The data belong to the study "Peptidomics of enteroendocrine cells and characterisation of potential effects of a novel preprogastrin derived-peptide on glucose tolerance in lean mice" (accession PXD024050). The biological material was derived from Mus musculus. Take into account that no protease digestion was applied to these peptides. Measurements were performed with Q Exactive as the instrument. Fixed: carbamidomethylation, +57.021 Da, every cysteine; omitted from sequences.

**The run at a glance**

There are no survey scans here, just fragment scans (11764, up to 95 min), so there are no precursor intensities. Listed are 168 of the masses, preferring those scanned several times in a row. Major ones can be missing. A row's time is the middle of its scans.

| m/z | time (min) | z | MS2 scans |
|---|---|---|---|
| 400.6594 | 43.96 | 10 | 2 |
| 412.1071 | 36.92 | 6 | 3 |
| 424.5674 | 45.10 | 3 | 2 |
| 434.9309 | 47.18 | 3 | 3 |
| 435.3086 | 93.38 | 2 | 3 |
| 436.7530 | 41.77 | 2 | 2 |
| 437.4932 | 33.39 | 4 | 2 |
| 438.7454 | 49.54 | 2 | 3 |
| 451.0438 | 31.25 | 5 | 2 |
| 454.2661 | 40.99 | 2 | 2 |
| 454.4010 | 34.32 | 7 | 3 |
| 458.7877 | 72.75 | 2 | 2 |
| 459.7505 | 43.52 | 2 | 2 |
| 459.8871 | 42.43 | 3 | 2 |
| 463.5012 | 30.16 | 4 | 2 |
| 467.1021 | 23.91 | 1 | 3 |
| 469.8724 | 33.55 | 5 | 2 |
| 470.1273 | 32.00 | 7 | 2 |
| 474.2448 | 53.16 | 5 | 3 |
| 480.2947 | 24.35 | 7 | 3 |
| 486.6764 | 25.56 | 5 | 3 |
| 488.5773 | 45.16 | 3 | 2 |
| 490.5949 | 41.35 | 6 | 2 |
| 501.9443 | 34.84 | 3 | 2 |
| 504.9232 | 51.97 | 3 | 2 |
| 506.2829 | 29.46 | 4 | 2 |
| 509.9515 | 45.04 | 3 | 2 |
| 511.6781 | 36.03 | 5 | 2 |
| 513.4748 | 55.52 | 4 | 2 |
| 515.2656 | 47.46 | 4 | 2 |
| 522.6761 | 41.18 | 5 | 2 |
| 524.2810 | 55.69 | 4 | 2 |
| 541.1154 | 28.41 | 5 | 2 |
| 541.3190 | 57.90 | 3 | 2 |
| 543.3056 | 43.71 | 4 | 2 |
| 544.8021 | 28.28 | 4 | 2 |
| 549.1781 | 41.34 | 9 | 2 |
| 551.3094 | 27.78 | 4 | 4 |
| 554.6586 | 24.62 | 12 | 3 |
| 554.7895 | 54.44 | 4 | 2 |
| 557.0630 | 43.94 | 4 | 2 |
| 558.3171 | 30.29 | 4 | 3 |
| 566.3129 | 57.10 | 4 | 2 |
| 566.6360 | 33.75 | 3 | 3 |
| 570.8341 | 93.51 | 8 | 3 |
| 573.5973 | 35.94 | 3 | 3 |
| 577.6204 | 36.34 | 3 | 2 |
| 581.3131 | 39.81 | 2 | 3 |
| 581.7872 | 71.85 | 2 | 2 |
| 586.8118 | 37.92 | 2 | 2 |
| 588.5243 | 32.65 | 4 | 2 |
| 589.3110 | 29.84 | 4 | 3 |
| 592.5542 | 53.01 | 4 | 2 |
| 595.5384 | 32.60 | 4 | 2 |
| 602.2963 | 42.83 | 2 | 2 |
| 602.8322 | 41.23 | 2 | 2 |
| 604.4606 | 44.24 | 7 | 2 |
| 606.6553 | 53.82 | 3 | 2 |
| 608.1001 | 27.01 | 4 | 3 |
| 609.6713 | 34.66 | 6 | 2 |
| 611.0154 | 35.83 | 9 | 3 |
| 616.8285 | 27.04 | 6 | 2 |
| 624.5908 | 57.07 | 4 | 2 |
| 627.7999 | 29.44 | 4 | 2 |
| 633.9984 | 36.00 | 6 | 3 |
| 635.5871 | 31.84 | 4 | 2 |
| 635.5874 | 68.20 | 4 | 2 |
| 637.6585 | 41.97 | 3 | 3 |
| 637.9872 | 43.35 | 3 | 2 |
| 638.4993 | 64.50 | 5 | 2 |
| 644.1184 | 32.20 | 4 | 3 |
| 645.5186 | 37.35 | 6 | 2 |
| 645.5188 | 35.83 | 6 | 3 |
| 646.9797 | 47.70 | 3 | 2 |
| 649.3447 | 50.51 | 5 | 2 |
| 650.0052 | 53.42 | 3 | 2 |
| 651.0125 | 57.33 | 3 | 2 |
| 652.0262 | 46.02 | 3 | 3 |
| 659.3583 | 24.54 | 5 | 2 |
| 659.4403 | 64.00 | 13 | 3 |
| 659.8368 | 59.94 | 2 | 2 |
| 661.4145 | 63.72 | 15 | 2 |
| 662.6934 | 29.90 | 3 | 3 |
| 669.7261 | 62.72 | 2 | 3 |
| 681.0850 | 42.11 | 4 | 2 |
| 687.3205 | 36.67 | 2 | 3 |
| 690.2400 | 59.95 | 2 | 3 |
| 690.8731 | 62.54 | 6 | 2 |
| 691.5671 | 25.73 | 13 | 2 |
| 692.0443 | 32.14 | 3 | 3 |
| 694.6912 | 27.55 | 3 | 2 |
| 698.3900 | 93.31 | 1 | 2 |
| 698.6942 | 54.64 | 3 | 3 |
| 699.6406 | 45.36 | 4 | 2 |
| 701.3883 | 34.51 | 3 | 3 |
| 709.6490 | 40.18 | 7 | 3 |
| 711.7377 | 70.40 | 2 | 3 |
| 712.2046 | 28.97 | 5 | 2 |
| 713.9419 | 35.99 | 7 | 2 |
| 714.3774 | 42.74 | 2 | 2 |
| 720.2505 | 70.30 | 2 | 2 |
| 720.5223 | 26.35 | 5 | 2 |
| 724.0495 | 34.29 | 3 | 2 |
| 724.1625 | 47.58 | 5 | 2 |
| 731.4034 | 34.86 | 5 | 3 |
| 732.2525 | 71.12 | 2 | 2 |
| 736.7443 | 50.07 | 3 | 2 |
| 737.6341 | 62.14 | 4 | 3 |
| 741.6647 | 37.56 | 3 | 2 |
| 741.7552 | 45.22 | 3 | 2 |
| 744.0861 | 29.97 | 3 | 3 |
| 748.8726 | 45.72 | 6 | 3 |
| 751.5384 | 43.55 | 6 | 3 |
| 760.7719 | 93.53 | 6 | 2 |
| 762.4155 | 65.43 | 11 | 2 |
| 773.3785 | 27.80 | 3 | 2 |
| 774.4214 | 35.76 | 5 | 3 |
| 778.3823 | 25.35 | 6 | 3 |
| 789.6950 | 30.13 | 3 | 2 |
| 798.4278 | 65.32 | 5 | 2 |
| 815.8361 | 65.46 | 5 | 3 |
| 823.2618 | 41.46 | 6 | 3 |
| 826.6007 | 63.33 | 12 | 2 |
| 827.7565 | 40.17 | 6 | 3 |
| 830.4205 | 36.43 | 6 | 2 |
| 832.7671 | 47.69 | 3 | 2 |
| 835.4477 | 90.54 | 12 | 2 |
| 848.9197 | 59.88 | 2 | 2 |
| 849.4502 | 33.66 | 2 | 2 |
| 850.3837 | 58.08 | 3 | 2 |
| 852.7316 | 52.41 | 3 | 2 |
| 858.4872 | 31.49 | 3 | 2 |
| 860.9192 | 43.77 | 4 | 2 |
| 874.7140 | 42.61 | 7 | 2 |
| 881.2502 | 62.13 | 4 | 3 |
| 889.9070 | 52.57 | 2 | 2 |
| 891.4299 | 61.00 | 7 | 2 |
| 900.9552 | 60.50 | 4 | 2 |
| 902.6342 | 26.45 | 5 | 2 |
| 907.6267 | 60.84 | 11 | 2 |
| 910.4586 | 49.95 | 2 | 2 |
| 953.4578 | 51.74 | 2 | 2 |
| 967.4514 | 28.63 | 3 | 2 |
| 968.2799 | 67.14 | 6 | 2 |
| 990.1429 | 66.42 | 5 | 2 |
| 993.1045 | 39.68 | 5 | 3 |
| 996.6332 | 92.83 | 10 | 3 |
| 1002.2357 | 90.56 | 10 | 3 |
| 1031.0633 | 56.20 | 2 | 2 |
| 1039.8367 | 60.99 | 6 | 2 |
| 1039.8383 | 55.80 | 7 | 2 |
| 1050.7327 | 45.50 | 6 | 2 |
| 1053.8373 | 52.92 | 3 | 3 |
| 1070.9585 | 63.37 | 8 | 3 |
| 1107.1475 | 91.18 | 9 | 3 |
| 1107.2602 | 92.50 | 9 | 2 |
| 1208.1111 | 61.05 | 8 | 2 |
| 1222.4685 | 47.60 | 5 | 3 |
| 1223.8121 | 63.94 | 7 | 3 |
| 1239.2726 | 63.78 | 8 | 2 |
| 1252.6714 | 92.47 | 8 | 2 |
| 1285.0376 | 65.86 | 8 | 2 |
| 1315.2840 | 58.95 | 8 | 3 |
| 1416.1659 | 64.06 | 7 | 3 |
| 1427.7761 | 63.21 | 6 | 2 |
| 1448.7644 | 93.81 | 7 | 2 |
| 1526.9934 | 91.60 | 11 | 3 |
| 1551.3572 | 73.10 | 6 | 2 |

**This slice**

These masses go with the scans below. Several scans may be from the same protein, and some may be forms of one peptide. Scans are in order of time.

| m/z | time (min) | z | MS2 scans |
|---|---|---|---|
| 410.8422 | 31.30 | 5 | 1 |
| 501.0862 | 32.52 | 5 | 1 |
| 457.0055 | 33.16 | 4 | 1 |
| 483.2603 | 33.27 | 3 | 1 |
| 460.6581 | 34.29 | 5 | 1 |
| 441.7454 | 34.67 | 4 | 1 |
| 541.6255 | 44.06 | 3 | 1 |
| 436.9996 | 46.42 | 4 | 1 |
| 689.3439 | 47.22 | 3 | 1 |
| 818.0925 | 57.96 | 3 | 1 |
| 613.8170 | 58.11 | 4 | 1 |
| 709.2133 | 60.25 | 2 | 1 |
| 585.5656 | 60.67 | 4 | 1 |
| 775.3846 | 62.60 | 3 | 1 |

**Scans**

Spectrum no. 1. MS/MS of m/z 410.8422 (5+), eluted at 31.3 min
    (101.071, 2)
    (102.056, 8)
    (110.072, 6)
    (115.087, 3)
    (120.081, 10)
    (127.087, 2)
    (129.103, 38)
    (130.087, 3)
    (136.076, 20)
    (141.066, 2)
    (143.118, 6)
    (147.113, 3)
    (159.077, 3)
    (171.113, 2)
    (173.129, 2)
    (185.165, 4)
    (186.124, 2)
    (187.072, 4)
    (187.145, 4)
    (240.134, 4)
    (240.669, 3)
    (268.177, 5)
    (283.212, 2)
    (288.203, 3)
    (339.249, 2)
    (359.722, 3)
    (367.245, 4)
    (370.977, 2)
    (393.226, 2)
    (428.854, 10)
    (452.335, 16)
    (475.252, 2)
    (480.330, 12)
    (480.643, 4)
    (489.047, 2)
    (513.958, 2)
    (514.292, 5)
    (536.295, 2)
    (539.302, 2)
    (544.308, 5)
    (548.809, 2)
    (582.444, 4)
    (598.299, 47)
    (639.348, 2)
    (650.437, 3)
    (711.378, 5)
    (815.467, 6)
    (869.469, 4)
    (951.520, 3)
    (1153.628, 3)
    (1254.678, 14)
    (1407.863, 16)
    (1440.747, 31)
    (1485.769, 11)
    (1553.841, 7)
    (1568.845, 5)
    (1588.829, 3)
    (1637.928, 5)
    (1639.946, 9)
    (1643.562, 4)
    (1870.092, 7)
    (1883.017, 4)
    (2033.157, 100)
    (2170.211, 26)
Assignments: 598.299 is y4; 711.378 is y5; 548.809 is y8²⁺; 1153.628 is y9; 1254.678 is y10; 1440.747 is y12; 1553.841 is y13; 268.177 is b2-NH3; 367.245 is b3-NH3; 480.330 is b4-NH3; 240.669 is b4-NH3²⁺; 650.437 is b6-NH3; 102.056 is immonium E; 136.076 is immonium Y
Proposed peptide: KRVLLGETGKEKLPRYY
Confidence in the match: highly likely, 90%
Next best: none in contention
From: Small ribosomal subunit protein uS17 (Rps11, P62281)

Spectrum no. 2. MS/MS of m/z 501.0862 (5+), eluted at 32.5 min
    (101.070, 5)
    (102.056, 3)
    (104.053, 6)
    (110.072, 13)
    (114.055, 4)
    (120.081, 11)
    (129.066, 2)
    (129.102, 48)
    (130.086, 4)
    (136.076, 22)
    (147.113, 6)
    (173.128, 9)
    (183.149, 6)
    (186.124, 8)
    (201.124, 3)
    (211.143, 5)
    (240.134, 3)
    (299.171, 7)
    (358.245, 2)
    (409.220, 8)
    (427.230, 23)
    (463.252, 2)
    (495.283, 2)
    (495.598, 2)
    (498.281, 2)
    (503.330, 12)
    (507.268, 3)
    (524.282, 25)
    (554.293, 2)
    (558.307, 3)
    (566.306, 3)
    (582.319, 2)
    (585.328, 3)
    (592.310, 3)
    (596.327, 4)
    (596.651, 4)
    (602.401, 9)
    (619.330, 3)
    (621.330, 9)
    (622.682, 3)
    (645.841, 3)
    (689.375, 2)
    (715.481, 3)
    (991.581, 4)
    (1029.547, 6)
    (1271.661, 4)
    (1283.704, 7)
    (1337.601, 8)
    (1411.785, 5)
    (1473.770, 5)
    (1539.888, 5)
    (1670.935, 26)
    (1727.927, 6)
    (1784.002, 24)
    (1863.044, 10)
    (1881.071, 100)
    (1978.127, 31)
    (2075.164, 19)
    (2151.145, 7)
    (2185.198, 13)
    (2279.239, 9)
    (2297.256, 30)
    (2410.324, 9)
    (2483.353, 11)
Assignments: 147.113 is y1; 503.330 is y4; 602.401 is y5; 715.481 is y6; 358.245 is y6²⁺; 1283.704 is y11; 1539.888 is y13; 1670.935 is y14; 1881.071 is y16; 1978.127 is y17; 2075.164 is y18; 114.055 is b1; 299.171 is b3; 427.230 is b4; 524.282 is b5; 621.330 is b6; 129.102 is y1-H2O; 130.086 is y1-NH3; 409.220 is b4-H2O; 183.149 is int PL-CO; 186.124 is int GK; 211.143 is int PL; 101.070 is immonium Q; 104.053 is immonium M; 110.072 is immonium H
Proposed peptide: [+42.0106]-AGKQPPPLMKKHSQTDLVSRLK
Confidence in the match: almost certain, 99%
Next best: none in contention
From: Tumor protein p53-inducible protein 11 (Trp53i11, Q4QQM4)

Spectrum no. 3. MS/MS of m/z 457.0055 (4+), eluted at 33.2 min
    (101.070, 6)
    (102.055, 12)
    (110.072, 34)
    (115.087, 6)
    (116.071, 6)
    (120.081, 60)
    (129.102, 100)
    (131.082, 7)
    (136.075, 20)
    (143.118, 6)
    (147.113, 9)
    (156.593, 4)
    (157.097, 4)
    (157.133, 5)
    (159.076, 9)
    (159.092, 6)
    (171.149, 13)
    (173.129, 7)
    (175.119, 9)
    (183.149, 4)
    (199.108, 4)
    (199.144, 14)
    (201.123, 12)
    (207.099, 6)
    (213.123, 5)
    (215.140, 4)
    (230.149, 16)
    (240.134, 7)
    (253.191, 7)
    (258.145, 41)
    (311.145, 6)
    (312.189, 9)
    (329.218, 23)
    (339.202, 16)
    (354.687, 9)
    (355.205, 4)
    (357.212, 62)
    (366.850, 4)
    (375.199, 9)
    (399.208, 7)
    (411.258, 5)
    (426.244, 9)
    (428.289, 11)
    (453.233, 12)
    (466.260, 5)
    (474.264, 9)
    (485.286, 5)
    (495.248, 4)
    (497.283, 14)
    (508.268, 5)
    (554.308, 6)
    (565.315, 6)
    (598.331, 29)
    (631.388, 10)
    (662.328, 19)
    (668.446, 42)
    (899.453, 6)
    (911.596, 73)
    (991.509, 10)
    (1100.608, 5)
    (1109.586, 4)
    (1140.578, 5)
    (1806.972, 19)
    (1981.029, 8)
Assignments: 147.113 is y1; 355.205 is y3; 426.244 is y4; 497.283 is y5; 598.331 is y6; 230.149 is b2; 159.092 is b3²⁺; 508.268 is b9²⁺; 129.102 is y1-H2O; 201.123 is y2-NH3; 213.123 is b2-NH3; 199.108 is b4-NH3²⁺; 102.055 is immonium E; 110.072 is immonium H
Proposed peptide: TKSPEKWASLVTAAHAK
Confidence in the match: almost certain, 99%
Next best: none in contention
From: Unconventional myosin-VIIb (Myo7b, Q99MZ6)

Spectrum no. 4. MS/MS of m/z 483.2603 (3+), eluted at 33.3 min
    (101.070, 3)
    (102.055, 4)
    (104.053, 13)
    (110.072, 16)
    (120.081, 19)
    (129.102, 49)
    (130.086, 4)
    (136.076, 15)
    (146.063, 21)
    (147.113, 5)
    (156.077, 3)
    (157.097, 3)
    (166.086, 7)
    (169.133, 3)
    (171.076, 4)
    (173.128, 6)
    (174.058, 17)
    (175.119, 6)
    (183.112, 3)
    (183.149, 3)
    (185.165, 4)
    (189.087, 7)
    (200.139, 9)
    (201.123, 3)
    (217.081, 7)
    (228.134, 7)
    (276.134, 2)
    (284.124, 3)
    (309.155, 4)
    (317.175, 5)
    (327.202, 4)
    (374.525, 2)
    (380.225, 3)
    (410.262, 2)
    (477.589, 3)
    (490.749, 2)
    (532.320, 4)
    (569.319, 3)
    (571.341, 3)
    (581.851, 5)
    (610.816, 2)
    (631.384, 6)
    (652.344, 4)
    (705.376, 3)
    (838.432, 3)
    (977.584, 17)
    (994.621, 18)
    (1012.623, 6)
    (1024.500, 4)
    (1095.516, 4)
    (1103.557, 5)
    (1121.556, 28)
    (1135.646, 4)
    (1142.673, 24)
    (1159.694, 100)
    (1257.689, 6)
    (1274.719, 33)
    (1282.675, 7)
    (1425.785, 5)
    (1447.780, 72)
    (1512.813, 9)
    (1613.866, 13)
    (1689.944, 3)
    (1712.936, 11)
Assignments: 175.119 is y1; 652.344 is y5; 838.432 is y7; 1024.500 is y9; 1121.556 is y10; 374.525 is y10³⁺; 610.816 is y11²⁺; 228.134 is b2; 327.202 is b3; 200.139 is a2; 102.055 is immonium E; 136.076 is immonium Y
Proposed peptide: NLVPGESVYGEKR
Confidence in the match: more likely than not, 80%
Next best: none in contention
From: rRNA 2'-O-methyltransferase fibrillarin (Fbl, P35550), if the peptide is right

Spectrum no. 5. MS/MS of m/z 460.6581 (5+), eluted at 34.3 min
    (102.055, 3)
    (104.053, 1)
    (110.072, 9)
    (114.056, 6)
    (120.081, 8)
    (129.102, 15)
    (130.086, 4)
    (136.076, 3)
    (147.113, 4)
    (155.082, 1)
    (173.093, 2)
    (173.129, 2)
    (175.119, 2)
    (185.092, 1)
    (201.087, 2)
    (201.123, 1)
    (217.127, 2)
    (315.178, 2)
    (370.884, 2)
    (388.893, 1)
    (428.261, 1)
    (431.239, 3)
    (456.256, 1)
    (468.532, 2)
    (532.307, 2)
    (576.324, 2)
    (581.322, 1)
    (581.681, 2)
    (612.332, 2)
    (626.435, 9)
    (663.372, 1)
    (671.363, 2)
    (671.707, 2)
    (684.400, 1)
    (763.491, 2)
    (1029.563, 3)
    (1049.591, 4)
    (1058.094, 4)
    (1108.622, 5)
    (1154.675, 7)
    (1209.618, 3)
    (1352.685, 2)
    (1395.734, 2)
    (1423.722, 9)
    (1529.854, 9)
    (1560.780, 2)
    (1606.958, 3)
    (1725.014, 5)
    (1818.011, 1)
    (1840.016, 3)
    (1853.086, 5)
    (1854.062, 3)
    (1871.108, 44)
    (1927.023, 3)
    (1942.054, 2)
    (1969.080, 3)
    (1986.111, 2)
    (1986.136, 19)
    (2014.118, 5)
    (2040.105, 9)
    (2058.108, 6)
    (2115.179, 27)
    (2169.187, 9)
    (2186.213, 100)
Assignments: 147.113 is y1; 626.435 is y5; 763.491 is y6; 1871.108 is y16; 1986.136 is y17; 2115.179 is y18; 1058.094 is y18²⁺; 2186.213 is y19; 114.056 is b1; 185.092 is b2; 129.102 is y1-H2O; 130.086 is y1-NH3; 1853.086 is y16-H2O; 2169.187 is y19-NH3; 155.082 is int AT-H2O; 173.093 is int AT; 201.087 is int AE; 102.055 is immonium E; 110.072 is immonium H
Proposed peptide: [+42.0106]-AAEDPATRRVQVAEHPRLLK
Confidence in the match: highly likely, 90%
Next best: none in contention
From: N-acetylgalactosamine kinase (Galk2, Q68FH4)

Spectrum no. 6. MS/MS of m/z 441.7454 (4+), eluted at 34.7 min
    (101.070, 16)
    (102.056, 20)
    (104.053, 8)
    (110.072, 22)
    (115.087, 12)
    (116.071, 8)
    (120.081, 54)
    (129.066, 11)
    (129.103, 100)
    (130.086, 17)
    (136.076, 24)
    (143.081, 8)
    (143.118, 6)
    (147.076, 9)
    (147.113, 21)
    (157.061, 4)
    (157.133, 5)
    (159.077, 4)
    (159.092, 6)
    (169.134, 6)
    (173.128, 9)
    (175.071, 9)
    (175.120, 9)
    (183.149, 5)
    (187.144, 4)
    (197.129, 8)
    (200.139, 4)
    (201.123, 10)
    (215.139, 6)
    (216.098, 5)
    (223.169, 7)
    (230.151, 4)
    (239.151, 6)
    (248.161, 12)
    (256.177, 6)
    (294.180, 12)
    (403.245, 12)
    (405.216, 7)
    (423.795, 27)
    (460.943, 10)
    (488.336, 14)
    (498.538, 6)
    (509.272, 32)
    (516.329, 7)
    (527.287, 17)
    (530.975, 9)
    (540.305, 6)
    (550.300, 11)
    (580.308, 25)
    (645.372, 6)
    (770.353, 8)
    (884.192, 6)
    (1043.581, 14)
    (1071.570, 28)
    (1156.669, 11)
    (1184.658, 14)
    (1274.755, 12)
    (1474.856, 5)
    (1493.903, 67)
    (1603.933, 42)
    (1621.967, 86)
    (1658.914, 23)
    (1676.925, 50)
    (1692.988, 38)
Assignments: 147.113 is y1; 294.180 is y2; 509.272 is y4; 580.308 is y5; 1274.755 is y11; 1474.856 is y13; 1676.925 is y15; 175.071 is b2; 1071.570 is b10; 1184.658 is b11; 129.103 is y1-H2O; 130.086 is y1-NH3; 405.216 is y3-NH3; 1658.914 is y15-H2O; 157.061 is b2-H2O; 527.287 is b10-H2O²⁺; 147.076 is a2; 1043.581 is a10; 1156.669 is a11; 101.070 is immonium Q; 120.081 is immonium F
Proposed peptide: SSDSIKRPVTLASQFK
Confidence in the match: almost certain, 99%
Next best: none in contention
From: Unconventional myosin-VIIb (Myo7b, Q99MZ6)

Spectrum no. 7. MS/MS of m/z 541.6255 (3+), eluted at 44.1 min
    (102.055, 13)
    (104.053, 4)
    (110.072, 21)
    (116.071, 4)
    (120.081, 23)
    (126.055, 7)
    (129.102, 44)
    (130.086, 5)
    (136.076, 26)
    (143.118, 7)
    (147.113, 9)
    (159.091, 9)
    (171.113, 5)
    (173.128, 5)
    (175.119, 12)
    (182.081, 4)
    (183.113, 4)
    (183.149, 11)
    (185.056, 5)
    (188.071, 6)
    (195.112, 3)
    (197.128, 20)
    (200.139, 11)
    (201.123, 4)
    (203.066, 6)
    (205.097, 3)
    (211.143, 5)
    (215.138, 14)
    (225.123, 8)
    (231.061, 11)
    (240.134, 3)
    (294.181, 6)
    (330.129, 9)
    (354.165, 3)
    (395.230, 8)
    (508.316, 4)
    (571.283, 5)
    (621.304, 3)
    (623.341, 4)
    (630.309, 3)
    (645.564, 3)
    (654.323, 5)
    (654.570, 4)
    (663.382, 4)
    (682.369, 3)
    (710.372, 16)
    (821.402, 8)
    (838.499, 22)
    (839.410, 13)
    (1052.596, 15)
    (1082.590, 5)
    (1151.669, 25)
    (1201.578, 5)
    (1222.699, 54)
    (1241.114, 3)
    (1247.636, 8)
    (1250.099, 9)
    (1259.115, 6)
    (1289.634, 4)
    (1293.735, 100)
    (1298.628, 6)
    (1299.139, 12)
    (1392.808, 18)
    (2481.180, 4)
Assignments: 175.119 is y1; 838.499 is y7; 1052.596 is y9; 1151.669 is y10; 1222.699 is y11; 1293.735 is y12; 1392.808 is y13; 231.061 is b2; 330.129 is b3; 203.066 is a2; 143.118 is int VA-CO; 171.113 is int VA; 173.128 is int LS-CO; 183.113 is int LS-H2O; 201.123 is int LS; 110.072 is immonium H
Proposed peptide: DDVAAVVDGRLSIHR
Confidence in the match: almost certain, 99%
Next best: none in contention
From: Glutamine--fructose-6-phosphate aminotransferase [isomerizing] 1 (Gfpt1, P47856)

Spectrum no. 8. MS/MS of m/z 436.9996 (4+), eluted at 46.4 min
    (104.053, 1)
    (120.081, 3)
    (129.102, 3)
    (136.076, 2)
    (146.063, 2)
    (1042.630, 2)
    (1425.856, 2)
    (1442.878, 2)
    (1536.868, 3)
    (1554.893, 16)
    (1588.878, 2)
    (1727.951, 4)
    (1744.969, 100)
Assignments: 1442.878 is y11; 1042.630 is y8-NH3; 1425.856 is y11-NH3; 1554.893 is y12-NH3; 146.063 is a1; 1744.969 is precursor; 104.053 is immonium M; 120.081 is immonium F
Proposed peptide: [+42.0106]-MERQVLRLRQAFR
Confidence in the match: about even, 60%
Next best: none in contention
From: Aldehyde dehydrogenase family 3 member A2 (Aldh3a2, P47740), if the peptide is right

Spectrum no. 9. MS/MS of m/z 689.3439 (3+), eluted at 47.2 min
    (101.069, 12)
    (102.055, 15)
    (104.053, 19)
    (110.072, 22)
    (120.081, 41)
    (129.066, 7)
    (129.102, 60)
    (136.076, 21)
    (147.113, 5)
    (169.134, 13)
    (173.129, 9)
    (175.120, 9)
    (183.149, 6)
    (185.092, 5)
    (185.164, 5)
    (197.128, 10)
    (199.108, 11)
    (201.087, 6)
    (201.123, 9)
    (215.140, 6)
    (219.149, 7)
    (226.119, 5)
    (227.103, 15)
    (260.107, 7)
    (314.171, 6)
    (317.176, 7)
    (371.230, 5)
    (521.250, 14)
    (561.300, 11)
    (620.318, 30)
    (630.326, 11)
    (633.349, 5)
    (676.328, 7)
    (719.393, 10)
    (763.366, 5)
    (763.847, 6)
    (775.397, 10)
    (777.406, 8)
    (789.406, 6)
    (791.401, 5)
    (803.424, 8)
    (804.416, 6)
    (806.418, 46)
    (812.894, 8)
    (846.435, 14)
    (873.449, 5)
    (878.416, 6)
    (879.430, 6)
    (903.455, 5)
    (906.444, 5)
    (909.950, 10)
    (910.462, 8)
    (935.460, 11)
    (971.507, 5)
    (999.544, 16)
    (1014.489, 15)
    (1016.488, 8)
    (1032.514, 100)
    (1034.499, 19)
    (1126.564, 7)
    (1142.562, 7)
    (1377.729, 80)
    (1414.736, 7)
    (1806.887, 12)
Assignments: 175.120 is y1; 521.250 is y4; 620.318 is y5; 719.393 is y6; 806.418 is y7; 935.460 is y8; 1032.514 is y9; 775.397 is y13²⁺; 1806.887 is y15; 260.107 is b2; 630.326 is b5; 777.406 is b6; 906.444 is b7; 1034.499 is b8; 789.406 is y7-NH3; 1014.489 is y9-H2O; 1142.562 is y10-H2O; 1016.488 is b8-H2O; 199.108 is int PE-CO; 226.119 is int QP; 227.103 is int PE; 371.230 is int KEI; 102.055 is immonium E; 104.053 is immonium M; 120.081 is immonium F
Proposed peptide: MQKEIFEQPESVVNTMR
Confidence in the match: highly likely, 90%
Next best: none in contention
From: Glutamine--fructose-6-phosphate aminotransferase [isomerizing] 1 (Gfpt1, P47856)

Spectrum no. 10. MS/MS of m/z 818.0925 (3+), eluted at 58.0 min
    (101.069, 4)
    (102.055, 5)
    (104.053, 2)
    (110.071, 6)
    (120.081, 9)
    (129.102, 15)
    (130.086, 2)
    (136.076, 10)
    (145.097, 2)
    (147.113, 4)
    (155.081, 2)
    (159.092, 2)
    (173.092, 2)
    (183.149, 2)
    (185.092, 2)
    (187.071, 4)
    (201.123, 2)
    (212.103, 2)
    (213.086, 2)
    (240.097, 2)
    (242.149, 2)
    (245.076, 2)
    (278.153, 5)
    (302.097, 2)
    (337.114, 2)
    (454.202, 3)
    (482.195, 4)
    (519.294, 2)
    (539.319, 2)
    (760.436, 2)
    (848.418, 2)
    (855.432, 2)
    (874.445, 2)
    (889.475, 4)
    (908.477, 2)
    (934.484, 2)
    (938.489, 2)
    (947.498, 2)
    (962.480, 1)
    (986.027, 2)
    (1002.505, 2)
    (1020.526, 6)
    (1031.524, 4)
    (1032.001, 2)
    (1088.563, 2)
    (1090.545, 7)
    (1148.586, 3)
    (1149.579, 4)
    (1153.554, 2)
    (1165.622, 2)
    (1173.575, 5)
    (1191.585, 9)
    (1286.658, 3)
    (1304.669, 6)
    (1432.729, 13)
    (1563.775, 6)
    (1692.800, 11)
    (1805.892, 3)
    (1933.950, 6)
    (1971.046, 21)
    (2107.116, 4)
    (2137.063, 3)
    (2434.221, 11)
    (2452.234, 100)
Assignments: 147.113 is y1; 278.153 is y2; 519.294 is y4; 760.436 is y6; 889.475 is y7; 1020.526 is y8; 1148.586 is y9; 1971.046 is y17; 986.027 is y17²⁺; 173.092 is b2; 482.195 is b5; 962.480 is b10; 1090.545 is b11; 1191.585 is b12; 1304.669 is b13; 1432.729 is b14; 1563.775 is b15; 1692.800 is b16; 1805.892 is b17; 1933.950 is b18; 1031.524 is b19²⁺; 1153.554 is b21²⁺; 129.102 is y1-H2O; 130.086 is y1-NH3; 1002.505 is y8-H2O; 155.081 is b2-H2O; 212.103 is b3-H2O; 1173.575 is b12-H2O; 1286.658 is b13-H2O; 145.097 is a2; 454.202 is a5; 934.484 is a10; 2452.234 is precursor; 242.149 is int LQ; 101.069 is immonium Q; 102.055 is immonium E; 104.053 is immonium M; 110.071 is immonium H; 1149.579 is y9 isotope
Proposed peptide: TAGDHPGRAVQTLQMELQQIMK
Confidence in the match: highly likely, 90%
Next best: none in contention
From: Glutamine--fructose-6-phosphate aminotransferase [isomerizing] 1 (Gfpt1, P47856)

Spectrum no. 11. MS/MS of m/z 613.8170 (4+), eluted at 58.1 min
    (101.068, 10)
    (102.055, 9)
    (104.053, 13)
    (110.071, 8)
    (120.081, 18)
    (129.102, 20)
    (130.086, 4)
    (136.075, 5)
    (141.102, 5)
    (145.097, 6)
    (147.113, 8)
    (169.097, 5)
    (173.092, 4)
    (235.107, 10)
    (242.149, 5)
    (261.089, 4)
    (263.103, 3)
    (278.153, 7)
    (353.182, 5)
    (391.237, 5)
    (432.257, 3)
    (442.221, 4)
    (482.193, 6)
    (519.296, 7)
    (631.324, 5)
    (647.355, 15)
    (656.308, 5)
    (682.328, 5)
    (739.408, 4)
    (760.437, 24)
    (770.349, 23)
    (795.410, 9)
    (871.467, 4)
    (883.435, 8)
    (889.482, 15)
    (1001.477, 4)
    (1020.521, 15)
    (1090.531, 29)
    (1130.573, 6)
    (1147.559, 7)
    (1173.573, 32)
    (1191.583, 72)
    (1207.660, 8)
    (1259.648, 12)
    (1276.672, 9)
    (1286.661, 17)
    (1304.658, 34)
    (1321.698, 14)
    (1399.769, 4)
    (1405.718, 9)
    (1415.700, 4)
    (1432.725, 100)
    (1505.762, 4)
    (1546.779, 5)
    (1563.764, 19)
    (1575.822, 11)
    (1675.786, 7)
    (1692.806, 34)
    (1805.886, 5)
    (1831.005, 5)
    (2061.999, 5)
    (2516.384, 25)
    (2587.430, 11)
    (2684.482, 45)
The same neutral mass as scan 10, at another charge and at about the same time. Shared peaks include scan 10's b16, b17, y1, y2, y4, y6, y7 and y8.
Assignments: 147.113 is y1; 278.153 is y2; 391.237 is y3; 519.296 is y4; 647.355 is y5; 760.437 is y6; 889.482 is y7; 1020.521 is y8; 631.324 is y10²⁺; 795.410 is y13²⁺; 173.092 is b2; 482.193 is b5; 1090.531 is b11; 1191.583 is b12; 1304.658 is b13; 1432.725 is b14; 1563.764 is b15; 1692.806 is b16; 1805.886 is b17; 2061.999 is b19; 129.102 is y1-H2O; 130.086 is y1-NH3; 871.467 is y7-H2O; 1130.573 is y9-H2O; 1173.573 is b12-H2O; 1286.661 is b13-H2O; 1415.700 is b14-NH3; 1675.786 is b16-NH3; 145.097 is a2; 1276.672 is a13; 242.149 is int LQ; 261.089 is int ME; 102.055 is immonium E; 104.053 is immonium M; 110.071 is immonium H
Proposed peptide: TAGDHPGRAVQTLQMELQQIMK
Confidence in the match: almost certain, 99%
Next best: none in contention
From: Glutamine--fructose-6-phosphate aminotransferase [isomerizing] 1 (Gfpt1, P47856)

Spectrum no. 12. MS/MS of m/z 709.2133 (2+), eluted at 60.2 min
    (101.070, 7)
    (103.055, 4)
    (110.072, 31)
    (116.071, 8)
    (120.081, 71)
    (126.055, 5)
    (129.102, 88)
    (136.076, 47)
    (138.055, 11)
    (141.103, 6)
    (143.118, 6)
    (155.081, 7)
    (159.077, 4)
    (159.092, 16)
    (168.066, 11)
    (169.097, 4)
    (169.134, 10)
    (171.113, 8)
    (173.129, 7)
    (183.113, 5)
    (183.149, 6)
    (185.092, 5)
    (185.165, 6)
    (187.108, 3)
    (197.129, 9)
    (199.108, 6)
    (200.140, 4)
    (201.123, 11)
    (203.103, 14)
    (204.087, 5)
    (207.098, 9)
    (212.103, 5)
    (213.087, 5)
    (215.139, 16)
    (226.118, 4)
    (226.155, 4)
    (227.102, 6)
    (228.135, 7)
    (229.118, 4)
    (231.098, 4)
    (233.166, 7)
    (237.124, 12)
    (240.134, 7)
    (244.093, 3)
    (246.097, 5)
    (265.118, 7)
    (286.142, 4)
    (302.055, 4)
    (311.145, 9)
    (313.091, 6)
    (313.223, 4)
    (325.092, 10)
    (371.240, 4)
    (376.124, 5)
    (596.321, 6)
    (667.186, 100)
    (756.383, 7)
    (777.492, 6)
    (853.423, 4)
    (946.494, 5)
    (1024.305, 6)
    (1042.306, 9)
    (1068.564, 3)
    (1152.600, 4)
Assignments: nothing assigned
Proposed peptide: none found

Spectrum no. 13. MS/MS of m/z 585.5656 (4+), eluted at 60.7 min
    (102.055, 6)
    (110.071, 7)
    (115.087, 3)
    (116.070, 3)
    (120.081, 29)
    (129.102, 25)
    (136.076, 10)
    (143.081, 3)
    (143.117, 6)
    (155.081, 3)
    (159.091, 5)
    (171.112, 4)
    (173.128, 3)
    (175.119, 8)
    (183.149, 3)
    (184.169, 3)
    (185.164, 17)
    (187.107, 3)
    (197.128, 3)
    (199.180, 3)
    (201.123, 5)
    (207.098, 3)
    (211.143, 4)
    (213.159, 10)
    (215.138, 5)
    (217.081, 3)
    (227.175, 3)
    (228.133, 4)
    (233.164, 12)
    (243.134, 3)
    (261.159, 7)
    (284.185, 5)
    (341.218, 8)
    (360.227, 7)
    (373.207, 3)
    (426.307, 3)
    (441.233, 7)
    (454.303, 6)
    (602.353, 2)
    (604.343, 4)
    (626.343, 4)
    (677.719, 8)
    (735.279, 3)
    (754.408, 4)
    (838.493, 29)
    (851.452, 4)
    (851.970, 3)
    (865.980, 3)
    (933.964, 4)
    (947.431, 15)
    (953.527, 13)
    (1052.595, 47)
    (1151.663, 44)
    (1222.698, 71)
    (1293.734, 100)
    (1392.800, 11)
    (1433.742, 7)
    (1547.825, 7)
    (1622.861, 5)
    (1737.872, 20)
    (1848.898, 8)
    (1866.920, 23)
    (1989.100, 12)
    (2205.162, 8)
Against scan 7, the neutral mass is about 716.38 Da heavier. The peaks in common include that scan's y1, y7, y9, y10, y11, y12 and y13. Moved by the same mass: scan 7's b2 to 947.431 (b8 here).
Assignments: 175.119 is y1; 838.493 is y7; 953.527 is y8; 1052.595 is y9; 1151.663 is y10; 1222.698 is y11; 1293.734 is y12; 1392.800 is y13; 754.408 is y14²⁺; 1622.861 is y15; 1737.872 is y16; 1866.920 is y17; 933.964 is y17²⁺; 213.159 is b2; 360.227 is b3; 602.353 is b5; 947.431 is b8; 1848.898 is y17-H2O; 185.164 is a2; 115.087 is int AA-CO; 143.081 is int AA; 143.117 is int VA-CO; 171.112 is int VA; 173.128 is int LS-CO; 201.123 is int LS; 215.138 is int LE-CO; 233.164 is int IF-CO; 243.134 is int LE; 261.159 is int IF; 341.218 is int VAAV; 102.055 is immonium E; 110.071 is immonium H; 120.081 is immonium F
Proposed peptide: VIFLEDDDVAAVVDGRLSIHR
Confidence in the match: almost certain, 99%
Next best: none in contention
From: Glutamine--fructose-6-phosphate aminotransferase [isomerizing] 1 (Gfpt1, P47856)

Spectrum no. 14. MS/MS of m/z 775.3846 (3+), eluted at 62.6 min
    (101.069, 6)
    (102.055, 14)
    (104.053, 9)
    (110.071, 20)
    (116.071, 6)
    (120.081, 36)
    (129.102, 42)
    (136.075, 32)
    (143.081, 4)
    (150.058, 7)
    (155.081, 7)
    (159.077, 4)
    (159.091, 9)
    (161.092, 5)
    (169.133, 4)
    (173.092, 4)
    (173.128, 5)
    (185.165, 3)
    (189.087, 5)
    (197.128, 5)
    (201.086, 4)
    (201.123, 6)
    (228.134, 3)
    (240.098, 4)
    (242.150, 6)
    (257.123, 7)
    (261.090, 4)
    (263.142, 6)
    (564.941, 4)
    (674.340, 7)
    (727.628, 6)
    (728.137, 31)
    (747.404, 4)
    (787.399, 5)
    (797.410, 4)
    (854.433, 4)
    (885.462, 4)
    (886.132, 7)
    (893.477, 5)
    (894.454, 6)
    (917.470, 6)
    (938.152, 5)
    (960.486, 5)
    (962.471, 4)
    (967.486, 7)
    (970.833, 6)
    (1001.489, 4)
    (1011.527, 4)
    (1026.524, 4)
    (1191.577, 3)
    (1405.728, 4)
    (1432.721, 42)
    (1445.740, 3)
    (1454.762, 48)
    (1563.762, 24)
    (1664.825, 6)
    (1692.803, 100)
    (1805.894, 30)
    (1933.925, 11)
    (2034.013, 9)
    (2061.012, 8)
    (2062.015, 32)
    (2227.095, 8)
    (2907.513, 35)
Relative to scan 11, this peptide measures about 128.11 Da lighter. Recurring here: scan 11's b2, b12, b14, b15, b16, b17 and b19.
Assignments: 150.058 is y1; 263.142 is y2; 173.092 is b2; 962.471 is b10; 1191.577 is b12; 1432.721 is b14; 1563.762 is b15; 1692.803 is b16; 1805.894 is b17; 1933.925 is b18; 967.486 is b18²⁺; 2062.015 is b19; 155.081 is b2-H2O; 894.454 is b17-H2O²⁺; 2034.013 is a19; 228.134 is int VQ; 242.150 is int LQ; 257.123 is int QQ; 261.090 is int ME; 102.055 is immonium E; 104.053 is immonium M; 110.071 is immonium H
Proposed peptide: TAGDHPGRAVQTLQMELQQIM
Confidence in the match: almost certain, 99%
Next best: none in contention
From: Glutamine--fructose-6-phosphate aminotransferase [isomerizing] 1 (Gfpt1, P47856)

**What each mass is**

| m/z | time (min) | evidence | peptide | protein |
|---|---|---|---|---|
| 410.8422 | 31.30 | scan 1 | KRVLLGETGKEKLPRYY | Rps11 |
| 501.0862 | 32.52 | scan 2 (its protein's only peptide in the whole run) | [+42.0106]-AGKQPPPLMKKHSQTDLVSRLK | Trp53i11 (rests on one peptide) |
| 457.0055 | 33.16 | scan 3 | TKSPEKWASLVTAAHAK | Myo7b |
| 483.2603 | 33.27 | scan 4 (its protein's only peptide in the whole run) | NLVPGESVYGEKR (uncertain) | Fbl, if the peptide is right (rests on one peptide) |
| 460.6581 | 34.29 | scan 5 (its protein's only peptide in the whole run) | [+42.0106]-AAEDPATRRVQVAEHPRLLK | Galk2 (rests on one peptide) |
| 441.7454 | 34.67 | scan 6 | SSDSIKRPVTLASQFK | Myo7b |
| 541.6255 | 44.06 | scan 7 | DDVAAVVDGRLSIHR | Gfpt1 |
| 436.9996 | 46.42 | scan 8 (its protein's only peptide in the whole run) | [+42.0106]-MERQVLRLRQAFR (uncertain) | Aldh3a2, if the peptide is right (rests on one peptide) |
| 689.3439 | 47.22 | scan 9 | MQKEIFEQPESVVNTMR | Gfpt1 |
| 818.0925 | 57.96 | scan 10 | TAGDHPGRAVQTLQMELQQIMK | Gfpt1 |
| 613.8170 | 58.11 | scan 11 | TAGDHPGRAVQTLQMELQQIMK | Gfpt1 |
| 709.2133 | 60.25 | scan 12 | unassigned | - |
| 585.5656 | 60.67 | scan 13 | VIFLEDDDVAAVVDGRLSIHR | Gfpt1 |
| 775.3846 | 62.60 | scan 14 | TAGDHPGRAVQTLQMELQQIM | Gfpt1 |

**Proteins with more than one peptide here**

- Scans 3 and 6: 2 peptides of Unconventional myosin-VIIb (Myo7b, Q99MZ6). These scans cover residues 619-634 and 1360-1376 of its 2113 residues.
- Scans 7, 9, 10, 11, 13 and 14: 5 peptides of Glutamine--fructose-6-phosphate aminotransferase [isomerizing] 1 (Gfpt1, P47856). These scans cover residues 289-309, 313-334 and 341-357 of its 697 residues.